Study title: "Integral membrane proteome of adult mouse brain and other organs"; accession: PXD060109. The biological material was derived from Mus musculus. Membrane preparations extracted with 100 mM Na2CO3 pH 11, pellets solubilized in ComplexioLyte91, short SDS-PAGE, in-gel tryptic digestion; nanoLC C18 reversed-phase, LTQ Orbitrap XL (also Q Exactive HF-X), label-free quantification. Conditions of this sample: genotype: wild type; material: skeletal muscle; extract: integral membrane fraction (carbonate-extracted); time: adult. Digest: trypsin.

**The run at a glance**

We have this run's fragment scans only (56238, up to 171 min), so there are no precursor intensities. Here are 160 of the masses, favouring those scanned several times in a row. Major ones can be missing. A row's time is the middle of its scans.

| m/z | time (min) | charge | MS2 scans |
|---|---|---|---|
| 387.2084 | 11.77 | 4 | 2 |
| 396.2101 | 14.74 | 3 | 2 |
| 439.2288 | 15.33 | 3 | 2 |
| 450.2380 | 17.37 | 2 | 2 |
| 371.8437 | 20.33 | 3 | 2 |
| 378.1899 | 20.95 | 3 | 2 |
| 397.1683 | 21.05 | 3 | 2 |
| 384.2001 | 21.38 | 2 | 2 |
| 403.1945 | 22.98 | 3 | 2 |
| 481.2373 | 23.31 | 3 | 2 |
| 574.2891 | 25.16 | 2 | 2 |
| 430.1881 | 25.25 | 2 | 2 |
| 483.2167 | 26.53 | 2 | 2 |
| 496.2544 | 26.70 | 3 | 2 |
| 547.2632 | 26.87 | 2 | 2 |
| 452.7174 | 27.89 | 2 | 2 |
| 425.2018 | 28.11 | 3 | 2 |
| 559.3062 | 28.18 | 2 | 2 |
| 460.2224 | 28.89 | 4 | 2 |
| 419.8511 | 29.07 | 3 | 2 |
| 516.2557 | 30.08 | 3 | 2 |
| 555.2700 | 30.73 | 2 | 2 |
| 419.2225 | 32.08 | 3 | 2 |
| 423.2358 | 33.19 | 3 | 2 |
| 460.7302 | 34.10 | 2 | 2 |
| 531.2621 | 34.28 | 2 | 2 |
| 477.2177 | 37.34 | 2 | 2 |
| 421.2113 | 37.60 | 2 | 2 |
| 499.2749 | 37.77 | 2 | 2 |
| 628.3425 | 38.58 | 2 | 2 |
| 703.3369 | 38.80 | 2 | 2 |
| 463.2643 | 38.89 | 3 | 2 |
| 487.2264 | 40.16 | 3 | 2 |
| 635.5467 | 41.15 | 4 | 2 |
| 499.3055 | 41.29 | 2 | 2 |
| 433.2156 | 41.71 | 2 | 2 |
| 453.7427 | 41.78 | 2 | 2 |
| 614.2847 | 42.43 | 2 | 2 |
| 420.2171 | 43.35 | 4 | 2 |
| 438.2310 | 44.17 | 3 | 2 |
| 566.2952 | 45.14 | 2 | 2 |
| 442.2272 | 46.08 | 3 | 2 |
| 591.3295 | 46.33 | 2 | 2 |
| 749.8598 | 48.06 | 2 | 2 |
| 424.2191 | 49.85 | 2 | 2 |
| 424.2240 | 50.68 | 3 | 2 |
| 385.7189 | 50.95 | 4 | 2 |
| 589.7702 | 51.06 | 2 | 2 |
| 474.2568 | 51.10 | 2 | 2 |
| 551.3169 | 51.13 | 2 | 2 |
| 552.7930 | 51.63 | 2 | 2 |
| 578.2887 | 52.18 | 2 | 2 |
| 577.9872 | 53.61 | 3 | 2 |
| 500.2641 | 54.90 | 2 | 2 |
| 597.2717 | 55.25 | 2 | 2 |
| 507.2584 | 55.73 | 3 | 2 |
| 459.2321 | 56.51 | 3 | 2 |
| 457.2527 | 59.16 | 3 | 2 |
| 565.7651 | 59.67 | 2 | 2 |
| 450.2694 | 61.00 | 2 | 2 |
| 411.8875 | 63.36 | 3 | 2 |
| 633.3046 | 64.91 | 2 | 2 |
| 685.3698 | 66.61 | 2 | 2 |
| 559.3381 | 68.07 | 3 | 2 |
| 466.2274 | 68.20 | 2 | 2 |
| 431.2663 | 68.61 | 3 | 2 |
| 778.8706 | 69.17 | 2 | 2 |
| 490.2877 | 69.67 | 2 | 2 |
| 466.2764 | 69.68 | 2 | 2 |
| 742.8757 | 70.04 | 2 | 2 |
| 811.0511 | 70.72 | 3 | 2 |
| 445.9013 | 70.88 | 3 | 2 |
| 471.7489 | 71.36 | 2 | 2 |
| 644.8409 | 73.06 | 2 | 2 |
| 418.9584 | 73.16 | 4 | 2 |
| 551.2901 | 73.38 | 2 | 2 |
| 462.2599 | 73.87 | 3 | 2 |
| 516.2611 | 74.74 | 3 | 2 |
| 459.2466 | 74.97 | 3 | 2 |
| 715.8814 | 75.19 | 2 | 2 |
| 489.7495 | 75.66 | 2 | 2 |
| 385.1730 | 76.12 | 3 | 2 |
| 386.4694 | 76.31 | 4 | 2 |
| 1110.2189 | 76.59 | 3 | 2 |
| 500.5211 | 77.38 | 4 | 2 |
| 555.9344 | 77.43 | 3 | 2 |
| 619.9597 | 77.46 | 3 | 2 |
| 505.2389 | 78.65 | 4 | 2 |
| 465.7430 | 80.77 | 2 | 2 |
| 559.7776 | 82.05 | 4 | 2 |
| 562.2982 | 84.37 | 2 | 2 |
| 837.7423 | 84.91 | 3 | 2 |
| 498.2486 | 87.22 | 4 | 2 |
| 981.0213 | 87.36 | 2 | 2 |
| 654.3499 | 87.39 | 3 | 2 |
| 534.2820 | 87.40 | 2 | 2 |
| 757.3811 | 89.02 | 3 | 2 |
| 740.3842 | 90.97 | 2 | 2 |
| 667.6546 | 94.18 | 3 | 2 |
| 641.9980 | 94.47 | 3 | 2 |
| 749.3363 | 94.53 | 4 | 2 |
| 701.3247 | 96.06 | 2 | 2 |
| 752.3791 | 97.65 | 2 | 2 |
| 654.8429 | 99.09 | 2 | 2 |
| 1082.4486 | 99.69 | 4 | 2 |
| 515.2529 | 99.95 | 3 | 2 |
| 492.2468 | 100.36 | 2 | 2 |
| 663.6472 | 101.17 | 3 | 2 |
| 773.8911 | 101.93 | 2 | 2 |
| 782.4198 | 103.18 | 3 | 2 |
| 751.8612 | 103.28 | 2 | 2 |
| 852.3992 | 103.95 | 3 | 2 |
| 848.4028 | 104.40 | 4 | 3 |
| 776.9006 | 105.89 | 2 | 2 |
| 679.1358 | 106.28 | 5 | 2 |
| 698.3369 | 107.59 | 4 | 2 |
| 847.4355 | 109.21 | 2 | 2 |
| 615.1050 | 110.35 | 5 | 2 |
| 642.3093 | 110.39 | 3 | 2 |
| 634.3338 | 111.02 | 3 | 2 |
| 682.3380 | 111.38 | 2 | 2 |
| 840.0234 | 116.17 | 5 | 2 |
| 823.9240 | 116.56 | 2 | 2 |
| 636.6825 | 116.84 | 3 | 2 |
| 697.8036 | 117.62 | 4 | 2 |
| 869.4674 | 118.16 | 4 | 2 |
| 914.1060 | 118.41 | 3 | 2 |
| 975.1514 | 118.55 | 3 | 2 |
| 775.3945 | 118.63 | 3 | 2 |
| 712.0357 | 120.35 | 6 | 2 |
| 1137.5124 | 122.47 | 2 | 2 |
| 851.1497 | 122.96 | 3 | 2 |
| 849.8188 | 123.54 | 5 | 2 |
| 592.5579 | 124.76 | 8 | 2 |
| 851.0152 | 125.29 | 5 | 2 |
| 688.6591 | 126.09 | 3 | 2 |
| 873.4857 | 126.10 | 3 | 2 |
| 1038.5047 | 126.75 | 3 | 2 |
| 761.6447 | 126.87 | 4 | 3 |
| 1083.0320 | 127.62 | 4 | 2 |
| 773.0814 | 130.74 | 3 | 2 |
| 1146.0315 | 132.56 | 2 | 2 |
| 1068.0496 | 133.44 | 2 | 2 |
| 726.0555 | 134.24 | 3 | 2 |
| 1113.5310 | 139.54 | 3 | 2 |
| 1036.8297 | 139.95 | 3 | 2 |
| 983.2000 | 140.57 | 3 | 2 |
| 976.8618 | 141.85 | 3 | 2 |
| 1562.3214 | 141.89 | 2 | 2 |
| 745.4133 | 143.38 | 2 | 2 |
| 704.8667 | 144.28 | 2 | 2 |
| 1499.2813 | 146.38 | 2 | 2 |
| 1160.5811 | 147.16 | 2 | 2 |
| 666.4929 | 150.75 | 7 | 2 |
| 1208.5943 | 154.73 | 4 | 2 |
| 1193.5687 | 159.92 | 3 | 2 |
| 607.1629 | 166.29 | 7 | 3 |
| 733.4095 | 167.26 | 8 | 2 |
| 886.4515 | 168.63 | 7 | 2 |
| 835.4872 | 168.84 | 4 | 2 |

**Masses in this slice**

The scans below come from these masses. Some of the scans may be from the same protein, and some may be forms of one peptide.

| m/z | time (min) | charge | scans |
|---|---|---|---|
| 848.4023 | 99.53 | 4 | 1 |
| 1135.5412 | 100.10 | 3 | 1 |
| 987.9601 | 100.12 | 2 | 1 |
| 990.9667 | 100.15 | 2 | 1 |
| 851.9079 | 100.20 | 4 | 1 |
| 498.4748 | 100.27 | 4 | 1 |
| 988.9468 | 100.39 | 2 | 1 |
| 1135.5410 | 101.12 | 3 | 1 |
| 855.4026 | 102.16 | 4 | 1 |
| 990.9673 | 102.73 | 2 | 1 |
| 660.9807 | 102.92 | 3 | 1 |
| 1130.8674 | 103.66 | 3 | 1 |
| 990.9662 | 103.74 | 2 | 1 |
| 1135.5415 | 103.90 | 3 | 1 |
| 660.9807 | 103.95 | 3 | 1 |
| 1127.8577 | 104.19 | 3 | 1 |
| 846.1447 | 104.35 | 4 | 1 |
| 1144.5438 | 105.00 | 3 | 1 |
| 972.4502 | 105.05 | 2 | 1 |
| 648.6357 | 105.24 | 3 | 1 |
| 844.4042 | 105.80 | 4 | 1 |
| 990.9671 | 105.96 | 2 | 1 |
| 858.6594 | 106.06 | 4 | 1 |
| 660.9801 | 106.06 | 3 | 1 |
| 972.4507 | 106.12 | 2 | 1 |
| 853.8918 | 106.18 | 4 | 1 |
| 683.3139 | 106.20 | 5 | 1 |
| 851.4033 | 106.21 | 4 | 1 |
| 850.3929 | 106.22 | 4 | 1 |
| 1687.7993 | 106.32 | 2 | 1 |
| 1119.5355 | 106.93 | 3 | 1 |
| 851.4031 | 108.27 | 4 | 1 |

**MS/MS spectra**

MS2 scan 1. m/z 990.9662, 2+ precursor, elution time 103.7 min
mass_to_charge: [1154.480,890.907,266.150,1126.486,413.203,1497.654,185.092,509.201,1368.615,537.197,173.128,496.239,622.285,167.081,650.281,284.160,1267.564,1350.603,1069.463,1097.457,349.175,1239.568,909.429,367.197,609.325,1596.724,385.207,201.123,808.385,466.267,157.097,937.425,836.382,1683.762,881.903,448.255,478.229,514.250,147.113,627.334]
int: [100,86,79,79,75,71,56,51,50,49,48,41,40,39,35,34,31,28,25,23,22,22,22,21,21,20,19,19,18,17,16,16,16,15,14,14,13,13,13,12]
Peak annotations: {"y1 +K": 147.113, "y3 +SD": 349.175, "y4 +C[+57.0215]": 509.201, "y5 +I": 622.285, "y7 +S[+27.9949]V": 836.382, "y8 +T": 937.425, "y9 +C[+57.0215]": 1097.457, "y10 +G": 1154.480, "y11 +L": 1267.564, "y12 +T": 1368.615, "y13 +E": 1497.654, "y14 +V": 1596.724, "y15 +S": 1683.762, "y16(2+) +P": 890.907, "b2 +SL": 201.123, "b4 +PS": 385.207, "y12-18": 1350.603, "y16-18(2+)": 881.903, "b4-18": 367.197, "b5-18": 466.267, "a2": 173.128, "internal PS-28": 157.097, "internal PS-18": 167.081, "internal PS": 185.092, "internal PSV-18": 266.150, "internal PSV": 284.160, "internal PSVE": 413.203, "internal PSVET": 514.250, "internal PSVETL": 627.334}
Suggested sequence: SLPSVETLGC[+57.0215]TS[+27.9949]VIC[+57.0215]SDK 0.40; else SLPSVETLGC[+57.0215]T[+27.9949]SVIC[+57.0215]SDK 0.25; else SLPSVET[+27.9949]LGC[+57.0215]TSVIC[+57.0215]SDK 0.20
Positional isomers that this scan does not fully resolve.

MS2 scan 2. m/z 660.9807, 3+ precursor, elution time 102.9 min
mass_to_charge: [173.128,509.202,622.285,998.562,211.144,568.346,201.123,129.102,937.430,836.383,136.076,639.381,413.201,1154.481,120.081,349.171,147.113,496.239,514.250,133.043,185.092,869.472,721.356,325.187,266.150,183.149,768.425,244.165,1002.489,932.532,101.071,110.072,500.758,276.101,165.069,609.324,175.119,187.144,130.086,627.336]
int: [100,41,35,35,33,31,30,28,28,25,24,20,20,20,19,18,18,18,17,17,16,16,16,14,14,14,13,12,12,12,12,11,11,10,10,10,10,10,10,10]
Peak annotations: {"y1 +K": 147.113, "y3 +SD": 349.171, "y4 +C[+57.0215]": 509.202, "y5 +I": 622.285, "y6 +V": 721.356, "y7 +S[+27.9949]": 836.383, "y8 +T": 937.430, "y10 +GC[+57.0215]": 1154.481, "b2 +SL": 201.123, "y1-18": 129.102, "y1-17": 130.086, "a2": 173.128, "internal LP-28": 183.149, "internal PS": 185.092, "internal LP": 211.144, "internal PSVE": 413.201, "internal PSVET": 514.250, "internal PSVETL": 627.336, "Imm-C(cam)": 133.043}
Suggested sequence: SLPSVETLGC[+57.0215]TS[+27.9949]VIC[+57.0215]SDK 0.85

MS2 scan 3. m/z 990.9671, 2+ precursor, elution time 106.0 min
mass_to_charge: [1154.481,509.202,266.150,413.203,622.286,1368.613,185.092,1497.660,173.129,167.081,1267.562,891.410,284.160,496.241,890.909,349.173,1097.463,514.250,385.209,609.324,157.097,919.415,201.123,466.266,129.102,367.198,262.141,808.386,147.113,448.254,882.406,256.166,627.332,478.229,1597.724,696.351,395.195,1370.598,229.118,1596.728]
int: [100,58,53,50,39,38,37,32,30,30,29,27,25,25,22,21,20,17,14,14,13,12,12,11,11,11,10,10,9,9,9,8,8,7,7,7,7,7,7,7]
Same neutral mass as scan 2, at another charge, but 3 min later. A modification may sit on another residue here, which would move the fragments between the two sites. Shared peaks include scan 2's b2, y1, y3, y4, y5 and y10.
Peak annotations: {"y1 +K": 147.113, "y2 +D": 262.141, "y3 +S": 349.173, "y4 +C[+57.0215]": 509.202, "y5 +I": 622.286, "y7 +SV": 808.386, "y9 +C[+57.0215]T[+27.9949]": 1097.463, "y10 +G": 1154.481, "y11 +L": 1267.562, "y12 +T": 1368.613, "y13 +E": 1497.660, "y14 +V": 1596.728, "y16(2+) +PS": 890.909, "b2 +SL": 201.123, "b4 +PS": 385.209, "y1-18": 129.102, "y8-18": 919.415, "b4-18": 367.198, "b5-18": 466.266, "b7-18": 696.351, "a2": 173.129, "internal PS-28": 157.097, "internal PS-18": 167.081, "internal PS": 185.092, "internal VE": 229.118, "internal PSV-18": 266.150, "internal PSV": 284.160, "internal PSVE": 413.203, "internal PSVET": 514.250, "internal PSVETL": 627.332, "y16(2+) M+1": 891.410, "y14 M+1": 1597.724}
Suggested sequence: SLPSVETLGC[+57.0215]T[+27.9949]SVIC[+57.0215]SDK 0.80; else SLPSVETLGC[+57.0215]TS[+27.9949]VIC[+57.0215]SDK 0.10
Positional isomers that this scan does not fully resolve.

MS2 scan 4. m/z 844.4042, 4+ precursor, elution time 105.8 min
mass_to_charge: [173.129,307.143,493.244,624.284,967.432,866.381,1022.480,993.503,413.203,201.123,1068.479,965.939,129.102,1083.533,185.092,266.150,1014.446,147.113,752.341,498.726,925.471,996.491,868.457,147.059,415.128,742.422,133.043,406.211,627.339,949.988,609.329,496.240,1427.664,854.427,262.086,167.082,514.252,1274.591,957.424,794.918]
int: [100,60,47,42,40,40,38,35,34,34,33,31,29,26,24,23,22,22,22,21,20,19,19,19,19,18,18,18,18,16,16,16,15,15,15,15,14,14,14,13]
Peak annotations: {"y1 +K": 147.113, "y2 +C[+57.0215]": 307.143, "y3 +V": 406.211, "y4 +S": 493.244, "y5 +M": 624.284, "y6 +Q": 752.341, "y7 +N": 866.381, "y8 +T": 967.432, "y9 +T": 1068.479, "y17(2+)": 965.939, "y18(2+) +I": 1022.480, "b2 +SL": 201.123, "y1-18": 129.102, "y17-17(2+)": 957.424, "a2": 173.129, "internal PS-18": 167.082, "internal PS": 185.092, "internal C[+57.0215]T": 262.086, "internal PSVE": 413.203, "internal PSVET": 514.252, "internal PSVETL": 627.339, "Imm-C(cam)": 133.043}
Suggested sequence: SLPSVETLGC[+57.0215]TSVIC[+57.0215]SDKTGTLTTNQMSVC[+57.0215]K 0.85

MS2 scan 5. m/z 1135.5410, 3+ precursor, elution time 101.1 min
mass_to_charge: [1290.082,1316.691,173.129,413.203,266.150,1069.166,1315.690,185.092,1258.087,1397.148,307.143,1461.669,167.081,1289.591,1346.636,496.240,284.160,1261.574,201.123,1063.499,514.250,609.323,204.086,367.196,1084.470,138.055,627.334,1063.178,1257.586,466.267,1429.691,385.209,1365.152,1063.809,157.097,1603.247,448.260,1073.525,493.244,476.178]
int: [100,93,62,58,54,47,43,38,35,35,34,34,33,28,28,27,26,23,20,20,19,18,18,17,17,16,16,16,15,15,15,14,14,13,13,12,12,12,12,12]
Peak annotations: {"y2 +C[+57.0215]K": 307.143, "y4 +SV": 493.244, "y9": 1084.470, "y23(2+)": 1289.591, "b2 +SL": 201.123, "b4 +PS": 385.209, "y23-64(2+)": 1257.586, "b4-18": 367.196, "b5-18": 466.267, "a2": 173.129, "y23-64(2+) M+1": 1258.087}
Suggested sequence: SLPSVETLGC[+71.0371]TSVIC[+57.0215]SDKTGTLTTNQM[+15.9949]SVC[+57.0215]K 0.30

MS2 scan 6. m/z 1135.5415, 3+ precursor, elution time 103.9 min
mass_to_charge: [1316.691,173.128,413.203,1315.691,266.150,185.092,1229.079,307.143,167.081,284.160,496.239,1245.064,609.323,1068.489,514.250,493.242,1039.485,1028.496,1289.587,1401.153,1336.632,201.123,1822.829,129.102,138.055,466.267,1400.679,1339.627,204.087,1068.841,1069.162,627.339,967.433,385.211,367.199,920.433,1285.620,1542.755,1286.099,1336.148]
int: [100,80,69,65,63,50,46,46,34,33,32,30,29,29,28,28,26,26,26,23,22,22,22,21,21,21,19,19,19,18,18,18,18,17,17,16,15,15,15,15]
Peak annotations: no assignments
Suggested sequence: no peptide assigned

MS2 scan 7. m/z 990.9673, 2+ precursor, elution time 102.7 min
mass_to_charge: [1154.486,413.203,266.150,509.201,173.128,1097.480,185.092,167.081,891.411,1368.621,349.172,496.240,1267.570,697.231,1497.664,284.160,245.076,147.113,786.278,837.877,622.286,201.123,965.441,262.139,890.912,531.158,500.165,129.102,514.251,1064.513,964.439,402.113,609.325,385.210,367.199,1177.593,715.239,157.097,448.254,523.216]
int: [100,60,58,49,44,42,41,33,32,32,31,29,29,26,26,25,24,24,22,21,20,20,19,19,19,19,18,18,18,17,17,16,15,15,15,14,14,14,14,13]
The same neutral mass as scan 2, in a different charge state and at about the same time. The peaks in common include that scan's b2, y1, y3, y4, y5 and y10.
Peak annotations: {"y1 +K": 147.113, "y2 +D": 262.139, "y3 +S": 349.172, "y4 +C[+57.0215]": 509.201, "y5 +I": 622.286, "y9": 1097.480, "y10 +G": 1154.486, "y11 +L": 1267.570, "y12 +T": 1368.621, "y13 +E": 1497.664, "y16(2+) +PSV": 890.912, "b2 +SL": 201.123, "b4 +PS": 385.210, "y1-18": 129.102, "b4-18": 367.199, "a2": 173.128, "internal PS-28": 157.097, "internal PS-18": 167.081, "internal PS": 185.092, "internal PSV-18": 266.150, "internal PSV": 284.160, "internal PSVE": 413.203, "internal PSVET": 514.251, "y16(2+) M+1": 891.411}
Suggested sequence: SLPSVETLGC[+57.0215]TS[+27.9949]VIC[+57.0215]SDK 0.55; else SLPSVETLGC[+57.0215]T[+27.9949]SVIC[+57.0215]SDK 0.30
Positional isomers that this scan does not fully resolve.

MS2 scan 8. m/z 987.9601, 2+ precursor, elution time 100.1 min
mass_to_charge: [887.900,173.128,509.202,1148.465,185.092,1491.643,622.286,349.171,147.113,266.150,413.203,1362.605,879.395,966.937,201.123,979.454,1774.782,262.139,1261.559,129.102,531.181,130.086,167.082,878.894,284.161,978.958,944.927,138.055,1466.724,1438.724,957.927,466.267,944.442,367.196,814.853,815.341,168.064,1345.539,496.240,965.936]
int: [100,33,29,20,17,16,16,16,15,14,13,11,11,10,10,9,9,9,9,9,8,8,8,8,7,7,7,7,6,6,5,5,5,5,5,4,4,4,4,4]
Peak annotations: no assignments
Suggested sequence: none found

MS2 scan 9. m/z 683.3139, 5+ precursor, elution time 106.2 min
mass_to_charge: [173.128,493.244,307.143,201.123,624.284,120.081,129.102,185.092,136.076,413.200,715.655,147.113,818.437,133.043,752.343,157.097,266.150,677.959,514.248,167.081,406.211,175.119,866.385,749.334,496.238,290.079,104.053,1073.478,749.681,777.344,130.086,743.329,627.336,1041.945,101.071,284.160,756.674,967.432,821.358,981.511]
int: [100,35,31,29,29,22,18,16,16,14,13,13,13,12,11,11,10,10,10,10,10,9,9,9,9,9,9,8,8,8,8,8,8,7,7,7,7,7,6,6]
Peak annotations: {"y1 +K": 147.113, "y2 +C[+57.0215]": 307.143, "y3 +V": 406.211, "y4 +S": 493.244, "y5 +M": 624.284, "y6 +Q": 752.343, "y7 +N": 866.385, "y8 +T": 967.432, "y20(3+)": 756.674, "b2 +SL": 201.123, "y1-18": 129.102, "y1-17": 130.086, "a2": 173.128, "internal PS-28": 157.097, "internal PS-18": 167.081, "internal PS": 185.092, "internal PSV-18": 266.150, "internal PSV": 284.160, "internal PSVE": 413.200, "internal PSVET": 514.248, "internal PSVETL": 627.336, "Imm-Q": 101.071, "Imm-M": 104.053, "Imm-C(cam)": 133.043}
Suggested sequence: SLPSVETLGC[+57.0215]TSVIC[+57.0215]SDKTGTLTTNQMSVC[+57.0215]K and a calcium ion in place of two protons (+37.947 Da), position not fixed by the fragments 0.40

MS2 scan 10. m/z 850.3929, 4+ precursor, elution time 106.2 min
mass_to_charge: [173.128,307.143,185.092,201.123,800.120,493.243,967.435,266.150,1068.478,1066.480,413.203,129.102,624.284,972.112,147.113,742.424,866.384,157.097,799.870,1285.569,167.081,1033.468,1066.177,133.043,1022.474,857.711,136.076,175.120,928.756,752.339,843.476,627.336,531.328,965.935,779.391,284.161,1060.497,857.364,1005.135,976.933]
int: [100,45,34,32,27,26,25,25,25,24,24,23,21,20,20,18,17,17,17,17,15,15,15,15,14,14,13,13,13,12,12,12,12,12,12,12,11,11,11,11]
Peak annotations: {"y1 +K": 147.113, "y2 +C[+57.0215]": 307.143, "y4 +SV": 493.243, "y5 +M": 624.284, "y6 +Q": 752.339, "y7 +N": 866.384, "y8 +T": 967.435, "y17(2+)": 965.935, "y18(2+) +I": 1022.474, "b2 +SL": 201.123, "y1-18": 129.102, "a2": 173.128, "internal PS-28": 157.097, "internal PS-18": 167.081, "internal PS": 185.092, "internal PSV-18": 266.150, "internal PSV": 284.161, "Imm-C(cam)": 133.043}
Suggested sequence: SLPSVETLGC[+57.0215]TSVIC[+57.0215]SDKTGTLTTNQMSVC[+57.0215]K + an aluminium ion in place of three protons (+23.958 Da) (site open) 0.40

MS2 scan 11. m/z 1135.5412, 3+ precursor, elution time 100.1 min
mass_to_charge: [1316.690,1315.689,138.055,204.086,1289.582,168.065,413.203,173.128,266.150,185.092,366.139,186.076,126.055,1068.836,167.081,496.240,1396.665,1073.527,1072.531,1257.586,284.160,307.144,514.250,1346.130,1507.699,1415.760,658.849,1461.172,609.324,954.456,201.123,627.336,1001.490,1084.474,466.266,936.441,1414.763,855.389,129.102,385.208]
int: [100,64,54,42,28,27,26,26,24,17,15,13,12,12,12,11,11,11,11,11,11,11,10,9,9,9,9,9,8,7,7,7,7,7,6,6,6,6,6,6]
Peak annotations: no assignments
Suggested sequence: none found

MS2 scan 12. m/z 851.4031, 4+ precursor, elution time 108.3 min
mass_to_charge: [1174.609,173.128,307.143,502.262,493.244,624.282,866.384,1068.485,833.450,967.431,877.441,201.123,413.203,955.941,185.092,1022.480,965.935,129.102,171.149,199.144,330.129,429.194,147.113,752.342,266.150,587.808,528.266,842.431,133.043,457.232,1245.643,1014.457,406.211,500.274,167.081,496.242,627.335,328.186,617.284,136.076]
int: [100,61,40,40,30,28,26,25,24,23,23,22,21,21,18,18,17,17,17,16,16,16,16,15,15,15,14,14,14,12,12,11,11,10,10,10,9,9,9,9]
Peak annotations: {"y1 +K": 147.113, "y2 +C[+57.0215]": 307.143, "y3 +V": 406.211, "y4 +S": 493.244, "y5 +M": 624.282, "y6 +Q": 752.342, "y7 +N": 866.384, "y8 +T": 967.431, "y9 +T": 1068.485, "y17(2+)": 965.935, "y18(2+) +I": 1022.480, "b2 +SL": 201.123, "b4 +PS[+27.9949]": 413.203, "y1-18": 129.102, "a2": 173.128, "Imm-C(cam)": 133.043}
Suggested sequence: SLPS[+27.9949]VETLGC[+57.0215]TSVIC[+57.0215]SDKTGTLTTNQMSVC[+57.0215]K 0.25; else [+27.9949]-SLPSVETLGC[+57.0215]TSVIC[+57.0215]SDKTGTLTTNQMSVC[+57.0215]K 0.05
Positional isomers that this scan does not fully resolve.

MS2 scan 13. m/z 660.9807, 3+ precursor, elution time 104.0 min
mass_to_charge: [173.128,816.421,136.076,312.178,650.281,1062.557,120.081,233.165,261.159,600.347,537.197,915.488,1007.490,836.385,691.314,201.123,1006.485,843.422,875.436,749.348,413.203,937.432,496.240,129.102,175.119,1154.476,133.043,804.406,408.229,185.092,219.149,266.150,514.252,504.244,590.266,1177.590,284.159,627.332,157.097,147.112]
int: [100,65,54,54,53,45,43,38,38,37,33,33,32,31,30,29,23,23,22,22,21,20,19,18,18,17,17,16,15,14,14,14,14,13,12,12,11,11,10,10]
Peak annotations: {"y1 +K": 147.112, "y4 +C[+57.0215]S[+27.9949]D": 537.197, "y5 +I": 650.281, "y6 +V": 749.348, "y7 +S": 836.385, "y8 +T": 937.432, "y10 +GC[+57.0215]": 1154.476, "b2 +SL": 201.123, "y1-18": 129.102, "a2": 173.128, "internal PSV-18": 266.150, "internal PSV": 284.159, "internal PSVE": 413.203, "internal PSVET": 514.252, "internal PSVETL": 627.332, "Imm-C(cam)": 133.043}
Suggested sequence: SLPSVETLGC[+57.0215]TSVIC[+57.0215]S[+27.9949]DK 0.35

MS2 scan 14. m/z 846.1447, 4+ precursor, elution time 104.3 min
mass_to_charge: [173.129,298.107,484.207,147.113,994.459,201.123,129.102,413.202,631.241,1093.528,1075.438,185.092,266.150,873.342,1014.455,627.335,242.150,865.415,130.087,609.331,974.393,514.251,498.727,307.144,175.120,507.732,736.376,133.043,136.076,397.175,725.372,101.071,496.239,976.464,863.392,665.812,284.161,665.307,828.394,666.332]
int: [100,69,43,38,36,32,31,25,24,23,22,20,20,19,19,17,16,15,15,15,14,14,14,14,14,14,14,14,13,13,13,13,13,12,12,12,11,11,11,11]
Peak annotations: {"y1 +K": 147.113, "y2 +C[+47.9847]": 298.107, "y3 +V": 397.175, "y4 +S": 484.207, "y5 +M[+15.9949]": 631.241, "y7 +NQ": 873.342, "y8 +T": 974.393, "y9 +T": 1075.438, "b2 +SL": 201.123, "y1-18": 129.102, "y1-17": 130.087, "a2": 173.129, "internal PS": 185.092, "internal PSV-18": 266.150, "internal PSV": 284.161, "internal PSVE": 413.202, "internal PSVET": 514.251, "internal PSVETL": 627.335, "Imm-Q": 101.071, "Imm-C(cam)": 133.043}
Suggested sequence: SLPSVETLGC[+57.0215]TSVIC[+57.0215]SDKTGTLTTNQM[+15.9949]SVC[+47.9847]K 0.40

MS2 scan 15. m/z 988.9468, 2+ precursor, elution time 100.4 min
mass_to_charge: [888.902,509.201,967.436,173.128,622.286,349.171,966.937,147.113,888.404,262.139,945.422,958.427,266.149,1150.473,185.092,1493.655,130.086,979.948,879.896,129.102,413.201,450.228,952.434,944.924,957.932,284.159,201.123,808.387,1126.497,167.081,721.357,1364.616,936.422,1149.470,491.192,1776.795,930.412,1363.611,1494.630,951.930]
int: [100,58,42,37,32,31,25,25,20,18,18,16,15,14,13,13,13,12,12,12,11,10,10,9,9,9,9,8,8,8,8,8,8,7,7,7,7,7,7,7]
Compared with scan 2, this peptide measures about 4.04 Da lighter. Recurring here: scan 2's b2, y1, y3, y4, y5 and y6.
Peak annotations: {"y1 +K": 147.113, "y2 +D": 262.139, "y3 +S": 349.171, "y4 +C[+57.0215]": 509.201, "y5 +I": 622.286, "y6 +V": 721.357, "y7 +S": 808.387, "y17(2+)": 945.422, "b2 +SL": 201.123, "y1-18": 129.102, "y1-17": 130.086, "y4-18": 491.192, "y17-18(2+)": 936.422, "a2": 173.128, "precursor-18(2+)": 979.948, "internal PS-18": 167.081, "internal PS": 185.092, "internal PSV-18": 266.149, "internal PSV": 284.159}
Suggested sequence: SLPSVETLGC[+57.0215]TSVIC[+57.0215]SDK with an aluminium ion in place of three protons (+23.958 Da) (unlocalised) 0.90

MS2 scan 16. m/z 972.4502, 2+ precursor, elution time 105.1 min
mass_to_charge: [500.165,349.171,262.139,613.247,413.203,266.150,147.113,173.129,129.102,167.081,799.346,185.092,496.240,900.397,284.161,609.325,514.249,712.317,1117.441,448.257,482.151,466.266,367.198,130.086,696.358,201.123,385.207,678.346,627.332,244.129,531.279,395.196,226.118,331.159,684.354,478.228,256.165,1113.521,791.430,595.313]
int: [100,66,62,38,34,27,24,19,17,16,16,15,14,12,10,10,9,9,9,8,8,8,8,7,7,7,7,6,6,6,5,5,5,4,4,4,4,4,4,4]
Relative to scan 15, this peptide measures about 32.99 Da lighter. The peaks in common include that scan's b2, y1, y2 and y3.
Peak annotations: {"y1 +K": 147.113, "y2 +D": 262.139, "y3 +S": 349.171, "y4 +C[+47.9847]": 500.165, "y5 +I": 613.247, "y6 +V": 712.317, "y7 +S": 799.346, "y8 +T": 900.397, "y10 +GC[+57.0215]": 1117.441, "b2 +SL": 201.123, "b4 +PS": 385.207, "y1-18": 129.102, "y1-17": 130.086, "y2-18": 244.129, "y3-18": 331.159, "y4-18": 482.151, "b4-18": 367.198, "b5-18": 466.266, "b6-18": 595.313, "b7-18": 696.358, "a2": 173.129, "internal PS-18": 167.081, "internal PS": 185.092, "internal PSV-18": 266.150, "internal PSV": 284.161, "internal PSVE": 413.203, "internal PSVET": 514.249, "internal PSVETL": 627.332}
Suggested sequence: SLPSVETLGC[+57.0215]TSVIC[+47.9847]SDK 0.90

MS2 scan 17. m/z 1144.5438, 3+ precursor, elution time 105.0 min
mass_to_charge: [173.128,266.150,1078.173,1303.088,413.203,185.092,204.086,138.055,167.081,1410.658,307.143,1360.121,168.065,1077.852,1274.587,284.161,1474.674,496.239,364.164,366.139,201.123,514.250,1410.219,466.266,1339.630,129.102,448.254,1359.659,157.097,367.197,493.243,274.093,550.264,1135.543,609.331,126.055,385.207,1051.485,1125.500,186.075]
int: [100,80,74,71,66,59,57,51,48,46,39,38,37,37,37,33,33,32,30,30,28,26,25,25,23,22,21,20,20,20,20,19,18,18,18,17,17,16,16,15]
Peak annotations: {"y2 +C[+57.0215]K": 307.143, "y4 +SV": 493.243, "y9": 1125.500, "y11 +TL": 1339.630, "y22(2+)": 1274.587, "y23(2+) +G": 1303.088, "y26(2+) +ETL": 1474.674, "b2 +SL": 201.123, "b4 +PS": 385.207, "y1-18": 129.102, "b4-18": 367.197, "b5-18": 466.266, "a2": 173.128, "internal PSV-18": 266.150, "internal PSV": 284.161, "internal PSVE": 413.203, "internal PSVET": 514.250}
Suggested sequence: SLPSVETLGC[+57.0215]TSVIC[+57.0215]SDKTGTLTTNQM[+57.0215]SVC[+57.0215]K 0.30

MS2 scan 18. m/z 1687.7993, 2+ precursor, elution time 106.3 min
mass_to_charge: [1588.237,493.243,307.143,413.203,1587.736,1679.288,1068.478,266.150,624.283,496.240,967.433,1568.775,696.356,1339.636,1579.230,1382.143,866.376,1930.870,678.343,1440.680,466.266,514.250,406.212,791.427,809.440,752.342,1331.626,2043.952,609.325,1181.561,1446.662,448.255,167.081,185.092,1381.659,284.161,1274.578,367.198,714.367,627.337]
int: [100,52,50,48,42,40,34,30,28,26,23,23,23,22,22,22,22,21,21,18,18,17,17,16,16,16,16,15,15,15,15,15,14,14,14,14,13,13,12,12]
Same neutral mass as scan 4, in a different charge state. Shared peaks include scan 4's y2, y3, y4, y5, y6, y7, y8 and y9.
Peak annotations: {"y2 +C[+57.0215]K": 307.143, "y3 +V": 406.212, "y4 +S": 493.243, "y5 +M": 624.283, "y6 +Q": 752.342, "y7 +N": 866.376, "y8 +T": 967.433, "y9 +T": 1068.478, "y10 +L": 1181.561, "y12 +GT": 1339.636, "y13 +T": 1440.680, "y14 +K": 1568.775, "y17 +C[+57.0215]SD": 1930.870, "y18 +I": 2043.952, "y23(2+)": 1274.578, "y29(2+)": 1587.736, "b7": 714.367, "y29-17(2+)": 1579.230, "b4-18": 367.198, "b5-18": 466.266, "b7-18": 696.356, "b8-18": 809.440, "precursor-17(2+)": 1679.288, "internal PS-18": 167.081, "internal PS": 185.092, "internal PSV-18": 266.150, "internal PSV": 284.161, "internal PSVE": 413.203, "internal PSVET": 514.250, "internal PSVETL": 627.337, "y29(2+) M+1": 1588.237}
Suggested sequence: SLPSVETLGC[+57.0215]TSVIC[+57.0215]SDKTGTLTTNQMSVC[+57.0215]K 0.99

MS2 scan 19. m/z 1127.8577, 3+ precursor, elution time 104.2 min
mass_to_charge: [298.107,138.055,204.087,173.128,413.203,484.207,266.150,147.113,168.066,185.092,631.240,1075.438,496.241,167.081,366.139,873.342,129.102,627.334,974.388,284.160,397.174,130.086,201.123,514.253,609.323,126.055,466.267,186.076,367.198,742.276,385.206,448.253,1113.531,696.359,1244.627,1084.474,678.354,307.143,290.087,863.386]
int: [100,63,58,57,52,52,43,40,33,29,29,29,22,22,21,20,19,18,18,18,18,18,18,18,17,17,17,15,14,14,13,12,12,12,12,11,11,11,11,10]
Peak annotations: {"y1 +K": 147.113, "y2 +C[+47.9847]": 298.107, "y3 +V": 397.174, "y4 +S": 484.207, "y5 +M[+15.9949]": 631.240, "y7 +NQ": 873.342, "y8 +T": 974.388, "y9 +T": 1075.438, "b2 +SL": 201.123, "b4 +PS": 385.206, "y1-18": 129.102, "y1-17": 130.086, "y6-17": 742.276, "b4-18": 367.198, "b5-18": 466.267, "b7-18": 696.359, "a2": 173.128, "internal PS-18": 167.081, "internal PS": 185.092, "internal PSV-18": 266.150, "internal PSV": 284.160, "internal PSVE": 413.203, "internal PSVET": 514.253, "internal PSVETL": 627.334}
Suggested sequence: SLPSVETLGC[+57.0215]TSVIC[+57.0215]SDKTGTLTTNQM[+15.9949]SVC[+47.9847]K 0.40

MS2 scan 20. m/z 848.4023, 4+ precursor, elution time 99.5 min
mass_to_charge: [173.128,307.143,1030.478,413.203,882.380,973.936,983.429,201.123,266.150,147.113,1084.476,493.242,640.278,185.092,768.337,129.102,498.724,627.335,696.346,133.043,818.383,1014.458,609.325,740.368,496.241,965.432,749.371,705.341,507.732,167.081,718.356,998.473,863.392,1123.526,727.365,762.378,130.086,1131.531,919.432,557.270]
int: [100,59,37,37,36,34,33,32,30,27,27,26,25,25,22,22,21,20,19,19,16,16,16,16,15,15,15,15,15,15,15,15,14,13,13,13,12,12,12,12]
Compared with scan 4, this peptide measures about 15.99 Da heavier. Recurring here: scan 4's b2, y1, y2 and y4. Shifted by that mass: scan 4's y5 to 640.278, y6 to 768.337, y7 to 882.380, y8 to 983.429, y9 to 1084.476.
Peak annotations: {"y1 +K": 147.113, "y2 +C[+57.0215]": 307.143, "y4 +SV": 493.242, "y5 +M[+15.9949]": 640.278, "y6 +Q": 768.337, "y7 +N": 882.380, "y8 +T": 983.429, "y9 +T": 1084.476, "y17(2+)": 973.936, "y18(2+) +I": 1030.478, "y20(2+) +SV": 1123.526, "b2 +SL": 201.123, "y1-18": 129.102, "y1-17": 130.086, "y7-64": 818.383, "y8-64": 919.432, "y18-64(2+)": 998.473, "a2": 173.128, "internal PS-18": 167.081, "internal PS": 185.092, "internal PSVE": 413.203, "internal PSVETL": 627.335, "Imm-C(cam)": 133.043}
Suggested sequence: SLPSVETLGC[+57.0215]TSVIC[+57.0215]SDKTGTLTTNQM[+15.9949]SVC[+57.0215]K 0.90

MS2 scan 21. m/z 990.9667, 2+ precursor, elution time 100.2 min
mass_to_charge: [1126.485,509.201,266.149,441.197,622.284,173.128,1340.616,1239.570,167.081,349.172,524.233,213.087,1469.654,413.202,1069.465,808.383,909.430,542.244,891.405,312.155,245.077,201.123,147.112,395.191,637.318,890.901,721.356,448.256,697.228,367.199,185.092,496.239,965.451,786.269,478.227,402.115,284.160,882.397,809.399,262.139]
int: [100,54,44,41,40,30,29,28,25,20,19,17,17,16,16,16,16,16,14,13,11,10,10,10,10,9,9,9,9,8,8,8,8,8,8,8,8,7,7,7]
Same neutral mass as scan 2, in a different charge state, but 3 min earlier. A modification may sit on another residue here, which would move the fragments between the two sites. The peaks in common include scan 2's b2, y1, y3, y4, y5 and y6.
Peak annotations: {"y1 +K": 147.112, "y2 +D": 262.139, "y3 +S": 349.172, "y4 +C[+57.0215]": 509.201, "y5 +I": 622.284, "y6 +V": 721.356, "y7 +S": 808.383, "y8 +T": 909.430, "y9 +C[+57.0215]": 1069.465, "y10 +G": 1126.485, "y11 +L": 1239.570, "y12 +T": 1340.616, "y13 +E": 1469.654, "y16(2+) +PS[+27.9949]V": 890.901, "b2 +SL": 201.123, "b4 +PS[+27.9949]": 413.202, "y16-17(2+)": 882.397, "b4-18": 395.191, "a2": 173.128, "internal PS[+27.9949]-28": 185.092, "internal PS[+27.9949]": 213.087, "internal PS[+27.9949]V": 312.155, "internal PS[+27.9949]VE": 441.197, "internal PS[+27.9949]VET": 542.244, "y16(2+) M+1": 891.405}
Suggested sequence: SLPS[+27.9949]VETLGC[+57.0215]TSVIC[+57.0215]SDK 0.85

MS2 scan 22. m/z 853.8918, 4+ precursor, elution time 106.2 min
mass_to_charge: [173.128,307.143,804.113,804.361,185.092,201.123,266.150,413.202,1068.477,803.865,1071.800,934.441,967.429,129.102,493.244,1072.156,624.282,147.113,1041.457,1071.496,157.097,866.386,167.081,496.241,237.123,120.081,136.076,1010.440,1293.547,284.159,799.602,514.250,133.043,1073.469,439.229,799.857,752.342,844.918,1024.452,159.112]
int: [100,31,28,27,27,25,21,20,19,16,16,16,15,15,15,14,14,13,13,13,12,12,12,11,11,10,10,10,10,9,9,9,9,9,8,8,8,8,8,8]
Peak annotations: {"y1 +K": 147.113, "y2 +C[+57.0215]": 307.143, "y4 +SV": 493.244, "y5 +M": 624.282, "y6 +Q": 752.342, "y7 +N": 866.386, "y8 +T": 967.429, "y9 +T": 1068.477, "y18(2+)": 1041.457, "y23(2+)": 1293.547, "y29(4+)": 803.865, "b2 +SL": 201.123, "y1-18": 129.102, "a2": 173.128, "internal PS-28": 157.097, "internal PS-18": 167.081, "internal PS": 185.092, "internal PSV-18": 266.150, "internal PSV": 284.159, "internal PSVE": 413.202, "internal PSVET": 514.250, "Imm-C(cam)": 133.043, "y29(4+) M+1": 804.113, "y29(4+) M+2": 804.361}
Suggested sequence: SLPSVETLGC[+57.0215]TSVIC[+57.0215]SDKTGTLTTNQMSVC[+57.0215]K plus a calcium ion in place of two protons (+37.947 Da), site not determined 0.40

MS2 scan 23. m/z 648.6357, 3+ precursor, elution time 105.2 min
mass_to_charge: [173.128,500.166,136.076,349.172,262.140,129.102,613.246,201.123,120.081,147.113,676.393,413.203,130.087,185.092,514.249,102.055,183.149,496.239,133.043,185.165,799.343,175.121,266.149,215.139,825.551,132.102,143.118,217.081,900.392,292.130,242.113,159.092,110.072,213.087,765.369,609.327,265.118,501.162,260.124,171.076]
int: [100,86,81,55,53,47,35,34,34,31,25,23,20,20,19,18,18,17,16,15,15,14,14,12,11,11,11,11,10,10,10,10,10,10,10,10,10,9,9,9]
Peak annotations: {"y1 +K": 147.113, "y2 +D": 262.140, "y3 +S": 349.172, "y4 +C[+47.9847]": 500.166, "y5 +I": 613.246, "y7 +SV": 799.343, "y8 +T": 900.392, "b2 +SL": 201.123, "y1-18": 129.102, "y1-17": 130.087, "a2": 173.128, "internal PS": 185.092, "internal TL": 215.139, "internal PSVE": 413.203, "internal PSVET": 514.249, "Imm-E": 102.055, "Imm-C(cam)": 133.043}
Suggested sequence: SLPSVETLGC[+57.0215]TSVIC[+47.9847]SDK 0.40

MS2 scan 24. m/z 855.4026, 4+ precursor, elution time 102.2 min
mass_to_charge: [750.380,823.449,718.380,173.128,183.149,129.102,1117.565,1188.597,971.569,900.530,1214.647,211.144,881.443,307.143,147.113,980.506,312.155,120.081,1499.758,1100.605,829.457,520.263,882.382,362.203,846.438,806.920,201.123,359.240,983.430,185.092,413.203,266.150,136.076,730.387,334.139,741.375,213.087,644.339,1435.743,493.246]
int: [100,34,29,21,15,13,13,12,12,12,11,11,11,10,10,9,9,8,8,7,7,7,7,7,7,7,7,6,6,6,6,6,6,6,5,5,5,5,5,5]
Peak annotations: no assignments
Suggested sequence: not identified

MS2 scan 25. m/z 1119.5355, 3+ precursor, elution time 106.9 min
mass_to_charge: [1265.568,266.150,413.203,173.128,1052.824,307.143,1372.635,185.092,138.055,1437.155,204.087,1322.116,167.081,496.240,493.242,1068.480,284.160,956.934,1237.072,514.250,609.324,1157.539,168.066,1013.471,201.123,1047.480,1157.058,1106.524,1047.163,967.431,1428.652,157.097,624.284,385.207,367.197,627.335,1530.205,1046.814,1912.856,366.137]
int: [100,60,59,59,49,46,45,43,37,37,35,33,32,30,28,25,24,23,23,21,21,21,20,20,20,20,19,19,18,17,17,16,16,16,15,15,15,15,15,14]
Peak annotations: {"y2 +C[+57.0215]K": 307.143, "y4 +SV": 493.242, "y5 +M": 624.284, "y8 +TNQ": 967.431, "y9 +T": 1068.480, "y17": 1912.856, "y17(2+)": 956.934, "y18(2+) +I": 1013.471, "y20(2+) +SV": 1106.524, "y21(2+) +T": 1157.058, "y22(2+) +C[+57.0215]": 1237.072, "y23(2+) +G": 1265.568, "y24(2+) +L": 1322.116, "y25(2+) +T": 1372.635, "y26(2+) +E": 1437.155, "y28(2+) +SV": 1530.205, "y29(3+) +P": 1052.824, "b2 +SL": 201.123, "b4 +PS": 385.207, "y26-17(2+)": 1428.652, "b4-18": 367.197, "a2": 173.128, "internal PS-28": 157.097, "internal PS-18": 167.081, "internal PS": 185.092, "internal PSV-18": 266.150, "internal PSV": 284.160, "internal PSVE": 413.203, "internal PSVET": 514.250, "internal PSVETL": 627.335}
Suggested sequence: SLPSVETLGC[+57.0215]TSVIC[+57.0215]SD[-18.0106]KTGTLTTNQMSVC[+57.0215]K 0.40; else SLPSVETLGC[+57.0215]TSVIC[+57.0215]SDKT[-18.0106]GTLTTNQMSVC[+57.0215]K 0.15; else SLPSVETLGC[+57.0215]TSVIC[+57.0215]SDKTGT[-18.0106]LTTNQMSVC[+57.0215]K 0.15; else SLPSVETLGC[+57.0215]TSVIC[+57.0215]S[-18.0106]DKTGTLTTNQMSVC[+57.0215]K 0.15
Positional isomers that this scan does not fully resolve.

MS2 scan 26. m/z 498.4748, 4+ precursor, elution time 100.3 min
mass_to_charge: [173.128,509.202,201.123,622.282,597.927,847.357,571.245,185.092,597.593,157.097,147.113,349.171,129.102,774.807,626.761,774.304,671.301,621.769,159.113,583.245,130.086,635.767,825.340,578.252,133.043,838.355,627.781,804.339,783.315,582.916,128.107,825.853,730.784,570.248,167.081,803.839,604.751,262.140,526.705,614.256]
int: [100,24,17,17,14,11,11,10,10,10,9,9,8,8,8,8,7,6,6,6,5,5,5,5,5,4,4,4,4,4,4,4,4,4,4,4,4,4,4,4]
Peak annotations: {"y1 +K": 147.113, "y2 +D": 262.140, "y3 +S": 349.171, "y4 +C[+57.0215]": 509.202, "y5 +I": 622.282, "y14(2+)": 803.839, "y15(2+) +S": 847.357, "b2 +SL": 201.123, "y1-18": 129.102, "y1-17": 130.086, "y15-18(2+)": 838.355, "a2": 173.128, "internal PS-28": 157.097, "internal PS-18": 167.081, "internal PS": 185.092, "Imm-C(cam)": 133.043, "y14(2+) M+1": 804.339}
Suggested sequence: SLPSVETLGC[+57.0215]TSVIC[+57.0215]SDK and a calcium ion in place of two protons (+37.947 Da), position not fixed by the fragments 0.40

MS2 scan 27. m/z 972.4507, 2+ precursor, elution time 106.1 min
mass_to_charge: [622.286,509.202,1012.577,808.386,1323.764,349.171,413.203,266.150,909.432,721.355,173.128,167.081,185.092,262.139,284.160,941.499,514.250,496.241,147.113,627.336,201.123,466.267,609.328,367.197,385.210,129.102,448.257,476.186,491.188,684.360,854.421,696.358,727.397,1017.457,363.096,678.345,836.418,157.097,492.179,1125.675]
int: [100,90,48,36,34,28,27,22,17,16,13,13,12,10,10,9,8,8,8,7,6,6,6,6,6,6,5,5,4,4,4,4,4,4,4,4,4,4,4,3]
The same precursor as scan 16. A modification may sit on another residue here, which would move the fragments between the two sites. Recurring here: that scan's b2, b4, y1, y2 and y3.
Peak annotations: {"y1 +K": 147.113, "y2 +D": 262.139, "y3 +S": 349.171, "y4 +C[+57.0215]": 509.202, "y5 +I": 622.286, "y6 +V": 721.355, "y7 +S": 808.386, "y8 +T": 909.432, "b2 +SL": 201.123, "b4 +PS": 385.210, "y1-18": 129.102, "y4-18": 491.188, "y4-17": 492.179, "b4-18": 367.197, "b5-18": 466.267, "b7-18": 696.358, "b10-18": 1017.457, "a2": 173.128, "internal PS-28": 157.097, "internal PS-18": 167.081, "internal PS": 185.092, "internal PSV-18": 266.150, "internal PSV": 284.160, "internal C[+57.0215]SD": 363.096, "internal PSVE": 413.203, "internal PSVET": 514.250, "internal PSVETL": 627.336}
Suggested sequence: SLPSVETLGC[+47.9847]TSVIC[+57.0215]SDK 0.85

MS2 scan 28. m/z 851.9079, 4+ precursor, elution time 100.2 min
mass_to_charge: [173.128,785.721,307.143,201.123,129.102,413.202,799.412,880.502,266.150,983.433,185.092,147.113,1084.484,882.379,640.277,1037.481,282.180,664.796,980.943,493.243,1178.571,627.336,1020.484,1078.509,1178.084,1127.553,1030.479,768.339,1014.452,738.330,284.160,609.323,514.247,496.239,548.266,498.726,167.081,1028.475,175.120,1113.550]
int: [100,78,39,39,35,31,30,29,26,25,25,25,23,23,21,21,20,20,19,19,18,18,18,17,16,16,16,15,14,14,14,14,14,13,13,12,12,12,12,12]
Peak annotations: {"y1 +K": 147.113, "y2 +C[+57.0215]": 307.143, "y4 +SV": 493.243, "y5 +M[+15.9949]": 640.277, "y6 +Q": 768.339, "y7 +N": 882.379, "y8 +T": 983.433, "y9 +T": 1084.484, "y17(2+)": 980.943, "y18(2+) +I": 1037.481, "b2 +SL": 201.123, "y1-18": 129.102, "y18-18(2+)": 1028.475, "y19-17(2+)": 1078.509, "a2": 173.128, "internal PS-18": 167.081, "internal PS": 185.092, "internal PSV-18": 266.150, "internal PSV": 284.160, "internal PSVE": 413.202, "internal PSVET": 514.247, "internal PSVETL": 627.336}
Suggested sequence: SLPSVETLGC[+57.0215]TSVIC[+71.0371]SDKTGTLTTNQM[+15.9949]SVC[+57.0215]K 0.35

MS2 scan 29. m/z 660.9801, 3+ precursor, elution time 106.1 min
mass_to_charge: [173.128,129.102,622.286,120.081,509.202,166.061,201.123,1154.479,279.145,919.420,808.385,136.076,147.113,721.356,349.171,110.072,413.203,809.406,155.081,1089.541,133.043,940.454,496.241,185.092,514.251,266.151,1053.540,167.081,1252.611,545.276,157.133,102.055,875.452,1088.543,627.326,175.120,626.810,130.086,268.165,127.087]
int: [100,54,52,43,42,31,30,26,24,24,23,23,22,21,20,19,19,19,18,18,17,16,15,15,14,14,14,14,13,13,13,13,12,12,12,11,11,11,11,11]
Peak annotations: {"y1 +K": 147.113, "y3 +SD": 349.171, "y4 +C[+57.0215]": 509.202, "y5 +I": 622.286, "y6 +V": 721.356, "y7 +S": 808.385, "y10 +GC[+57.0215]T[+27.9949]": 1154.479, "b2 +SL": 201.123, "y1-18": 129.102, "y1-17": 130.086, "y8-18": 919.420, "a2": 173.128, "internal PS-18": 167.081, "internal PS": 185.092, "internal PSVE": 413.203, "internal PSVET": 514.251, "Imm-E": 102.055, "Imm-C(cam)": 133.043}
Suggested sequence: SLPSVETLGC[+57.0215]T[+27.9949]SVIC[+57.0215]SDK 0.30

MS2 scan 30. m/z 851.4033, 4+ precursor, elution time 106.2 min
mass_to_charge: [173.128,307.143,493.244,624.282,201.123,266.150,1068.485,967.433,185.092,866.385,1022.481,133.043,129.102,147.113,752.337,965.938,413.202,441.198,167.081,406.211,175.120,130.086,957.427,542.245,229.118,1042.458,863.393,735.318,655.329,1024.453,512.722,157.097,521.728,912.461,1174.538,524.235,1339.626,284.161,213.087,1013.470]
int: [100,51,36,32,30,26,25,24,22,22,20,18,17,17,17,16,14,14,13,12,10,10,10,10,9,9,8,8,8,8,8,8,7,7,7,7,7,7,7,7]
Peak annotations: {"y1 +K": 147.113, "y2 +C[+57.0215]": 307.143, "y3 +V": 406.211, "y4 +S": 493.244, "y5 +M": 624.282, "y6 +Q": 752.337, "y7 +N": 866.385, "y8 +T": 967.433, "y9 +T": 1068.485, "y12 +GTL": 1339.626, "y17(2+)": 965.938, "y18(2+) +I": 1022.481, "b2 +[+27.9949]-SL": 229.118, "b4 +PS": 413.202, "b9": 912.461, "y1-18": 129.102, "y1-17": 130.086, "y6-17": 735.318, "y17-17(2+)": 957.427, "y18-18(2+)": 1013.470, "a2": 201.123, "internal PS-28": 157.097, "internal PS-18": 167.081, "internal PS": 185.092, "internal PSV-18": 266.150, "internal PSV": 284.161, "Imm-C(cam)": 133.043}
Suggested sequence: [+27.9949]-SLPSVETLGC[+57.0215]TSVIC[+57.0215]SDKTGTLTTNQMSVC[+57.0215]K 0.50; else SLPS[+27.9949]VETLGC[+57.0215]TSVIC[+57.0215]SDKTGTLTTNQMSVC[+57.0215]K 0.20; else S[+27.9949]LPSVETLGC[+57.0215]TSVIC[+57.0215]SDKTGTLTTNQMSVC[+57.0215]K 0.10
Positional isomers that this scan does not fully resolve.

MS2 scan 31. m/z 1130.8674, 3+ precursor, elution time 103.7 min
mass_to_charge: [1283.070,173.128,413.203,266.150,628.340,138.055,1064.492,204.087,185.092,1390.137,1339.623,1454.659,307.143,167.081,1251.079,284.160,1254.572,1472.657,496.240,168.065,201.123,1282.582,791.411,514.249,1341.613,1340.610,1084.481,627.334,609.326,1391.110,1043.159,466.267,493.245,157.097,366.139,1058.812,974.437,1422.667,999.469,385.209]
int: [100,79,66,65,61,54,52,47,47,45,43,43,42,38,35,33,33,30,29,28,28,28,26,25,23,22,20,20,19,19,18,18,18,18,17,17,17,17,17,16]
The same neutral mass as scan 20, in a different charge state, but 4 min later. The peaks in common include scan 20's b2, y2, y4 and y9.
Peak annotations: {"y2 +C[+57.0215]K": 307.143, "y4 +SV": 493.245, "y9": 1084.481, "y23(2+)": 1282.582, "b2 +SL": 201.123, "b4 +PS": 385.209, "b5-18": 466.267, "a2": 173.128}
Suggested sequence: SLPSVETLGC[+57.0215]TSVIC[+57.0215]SDKTGTLTTNQM[+15.9949]SVC[+57.0215]K 0.60

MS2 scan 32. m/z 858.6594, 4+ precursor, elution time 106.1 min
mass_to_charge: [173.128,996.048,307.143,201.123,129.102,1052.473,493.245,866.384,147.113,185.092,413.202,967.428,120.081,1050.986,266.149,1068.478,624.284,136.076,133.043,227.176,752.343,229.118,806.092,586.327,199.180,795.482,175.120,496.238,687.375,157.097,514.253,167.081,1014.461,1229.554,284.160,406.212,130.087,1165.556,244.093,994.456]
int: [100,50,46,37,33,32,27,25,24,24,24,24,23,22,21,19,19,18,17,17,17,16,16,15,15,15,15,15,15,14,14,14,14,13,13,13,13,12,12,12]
Peak annotations: {"y1 +K": 147.113, "y2 +C[+57.0215]": 307.143, "y3 +V": 406.212, "y4 +S": 493.245, "y5 +M": 624.284, "y6 +Q": 752.343, "y7 +N": 866.384, "y8 +T": 967.428, "y9 +T": 1068.478, "y17(2+)": 994.456, "y18(2+) +I": 1050.986, "b2 +SL": 201.123, "y1-18": 129.102, "y1-17": 130.087, "a2": 173.128, "internal PS-28": 157.097, "internal PS-18": 167.081, "internal PS": 185.092, "internal VE": 229.118, "internal PSV-18": 266.149, "internal PSV": 284.160, "internal PSVE": 413.202, "internal PSVET": 514.253, "Imm-C(cam)": 133.043}
Suggested sequence: SLPSVETLGC[+57.0215]TSVIC[+57.0215]SDK[+57.0215]TGTLTTNQMSVC[+57.0215]K 0.30; else SLPSVETLGC[+57.0215]TSVIC[+57.0215]SD[+57.0215]KTGTLTTNQMSVC[+57.0215]K 0.05
Positional isomers that this scan does not fully resolve.

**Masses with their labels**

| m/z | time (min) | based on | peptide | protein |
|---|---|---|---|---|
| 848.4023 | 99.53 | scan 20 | SLPSVETLGC[+57.0215]TSVIC[+57.0215]SDKTGTLTTNQM[+15.9949]SVC[+57.0215]K | Atp2a1 |
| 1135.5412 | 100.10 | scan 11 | unlabelled | - |
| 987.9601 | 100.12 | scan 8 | unlabelled | - |
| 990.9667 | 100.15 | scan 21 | SLPS[+27.9949]VETLGC[+57.0215]TSVIC[+57.0215]SDK | Atp2a1 (or a close relative) |
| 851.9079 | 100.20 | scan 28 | SLPSVETLGC[+57.0215]TSVIC[+71.0371]SDKTGTLTTNQM[+15.9949]SVC[+57.0215]K (only a guess) | Atp2a1, if the peptide is right |
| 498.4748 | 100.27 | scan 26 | SLPSVETLGC[+57.0215]TSVIC[+57.0215]SDK, carrying a calcium ion in place of two protons (+37.947 Da) at an undetermined site (only a guess) | Atp2a1 (or a close relative), if the peptide is right |
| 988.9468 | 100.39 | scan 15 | SLPSVETLGC[+57.0215]TSVIC[+57.0215]SDK plus an aluminium ion in place of three protons (+23.958 Da), site not determined | Atp2a1 (or a close relative) |
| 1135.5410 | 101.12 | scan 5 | SLPSVETLGC[+71.0371]TSVIC[+57.0215]SDKTGTLTTNQM[+15.9949]SVC[+57.0215]K (only a guess) | Atp2a1, if the peptide is right |
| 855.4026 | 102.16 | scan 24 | unlabelled | - |
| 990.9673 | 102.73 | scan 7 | SLPSVETLGC[+57.0215]TS[+27.9949]VIC[+57.0215]SDK (site uncertain) | Atp2a1 (or a close relative) |
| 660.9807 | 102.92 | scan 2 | SLPSVETLGC[+57.0215]TS[+27.9949]VIC[+57.0215]SDK | Atp2a1 (or a close relative) |
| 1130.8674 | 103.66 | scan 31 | SLPSVETLGC[+57.0215]TSVIC[+57.0215]SDKTGTLTTNQM[+15.9949]SVC[+57.0215]K (uncertain) | Atp2a1, if the peptide is right |
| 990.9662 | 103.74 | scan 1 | SLPSVETLGC[+57.0215]TS[+27.9949]VIC[+57.0215]SDK (site uncertain) | Atp2a1 (or a close relative) |
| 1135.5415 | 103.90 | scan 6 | unlabelled | - |
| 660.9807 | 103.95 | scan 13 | SLPSVETLGC[+57.0215]TSVIC[+57.0215]S[+27.9949]DK (only a guess) | Atp2a1 (or a close relative), if the peptide is right |
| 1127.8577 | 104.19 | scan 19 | SLPSVETLGC[+57.0215]TSVIC[+57.0215]SDKTGTLTTNQM[+15.9949]SVC[+47.9847]K (only a guess) | Atp2a1, if the peptide is right |
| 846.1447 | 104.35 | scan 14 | SLPSVETLGC[+57.0215]TSVIC[+57.0215]SDKTGTLTTNQM[+15.9949]SVC[+47.9847]K (only a guess) | Atp2a1, if the peptide is right |
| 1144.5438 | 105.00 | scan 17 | SLPSVETLGC[+57.0215]TSVIC[+57.0215]SDKTGTLTTNQM[+57.0215]SVC[+57.0215]K (only a guess) | Atp2a1, if the peptide is right |
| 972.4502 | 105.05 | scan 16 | SLPSVETLGC[+57.0215]TSVIC[+47.9847]SDK | Atp2a1 (or a close relative) |
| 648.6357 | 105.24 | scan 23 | SLPSVETLGC[+57.0215]TSVIC[+47.9847]SDK (only a guess) | Atp2a1 (or a close relative), if the peptide is right |
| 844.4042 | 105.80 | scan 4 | SLPSVETLGC[+57.0215]TSVIC[+57.0215]SDKTGTLTTNQMSVC[+57.0215]K | Atp2a1 |
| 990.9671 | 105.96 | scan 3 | SLPSVETLGC[+57.0215]T[+27.9949]SVIC[+57.0215]SDK (site uncertain) | Atp2a1 (or a close relative) |
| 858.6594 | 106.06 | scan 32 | SLPSVETLGC[+57.0215]TSVIC[+57.0215]SDK[+57.0215]TGTLTTNQMSVC[+57.0215]K (only a guess) | Atp2a1, if the peptide is right |
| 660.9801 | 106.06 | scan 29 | SLPSVETLGC[+57.0215]T[+27.9949]SVIC[+57.0215]SDK (only a guess) | Atp2a1 (or a close relative), if the peptide is right |
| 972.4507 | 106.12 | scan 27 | SLPSVETLGC[+47.9847]TSVIC[+57.0215]SDK | Atp2a1 (or a close relative) |
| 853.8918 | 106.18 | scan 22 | SLPSVETLGC[+57.0215]TSVIC[+57.0215]SDKTGTLTTNQMSVC[+57.0215]K plus a calcium ion in place of two protons (+37.947 Da), site not determined (only a guess) | Atp2a1, if the peptide is right |
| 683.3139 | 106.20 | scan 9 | SLPSVETLGC[+57.0215]TSVIC[+57.0215]SDKTGTLTTNQMSVC[+57.0215]K with a calcium ion in place of two protons (+37.947 Da) (unlocalised) (only a guess) | Atp2a1, if the peptide is right |
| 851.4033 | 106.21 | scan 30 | [+27.9949]-SLPSVETLGC[+57.0215]TSVIC[+57.0215]SDKTGTLTTNQMSVC[+57.0215]K (only a guess) | Atp2a1, if the peptide is right |
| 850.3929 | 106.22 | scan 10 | SLPSVETLGC[+57.0215]TSVIC[+57.0215]SDKTGTLTTNQMSVC[+57.0215]K with an aluminium ion in place of three protons (+23.958 Da); the site is not settled (only a guess) | Atp2a1, if the peptide is right |
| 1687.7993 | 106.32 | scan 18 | SLPSVETLGC[+57.0215]TSVIC[+57.0215]SDKTGTLTTNQMSVC[+57.0215]K | Atp2a1 |
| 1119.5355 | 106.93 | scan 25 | SLPSVETLGC[+57.0215]TSVIC[+57.0215]SD[-18.0106]KTGTLTTNQMSVC[+57.0215]K (site uncertain) | Atp2a1 |
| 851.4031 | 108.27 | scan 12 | SLPS[+27.9949]VETLGC[+57.0215]TSVIC[+57.0215]SDKTGTLTTNQMSVC[+57.0215]K (only a guess) | Atp2a1, if the peptide is right |

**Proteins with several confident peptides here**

- Scans 1, 2, 3, 4, 7, 15, 16, 18, 20, 21, 25 and 27: 2 peptides of Sarcoplasmic/endoplasmic reticulum calcium ATPase 1 (Atp2a1, Q8R429). These scans cover residues 335-365 of its 994 residues. 1 of the peptides could also come from a close relative. Scans 5, 9, 10, 12, 13, 14, 17, 19, 22, 23, 26, 28, 29, 30, 31 and 32 may belong here too.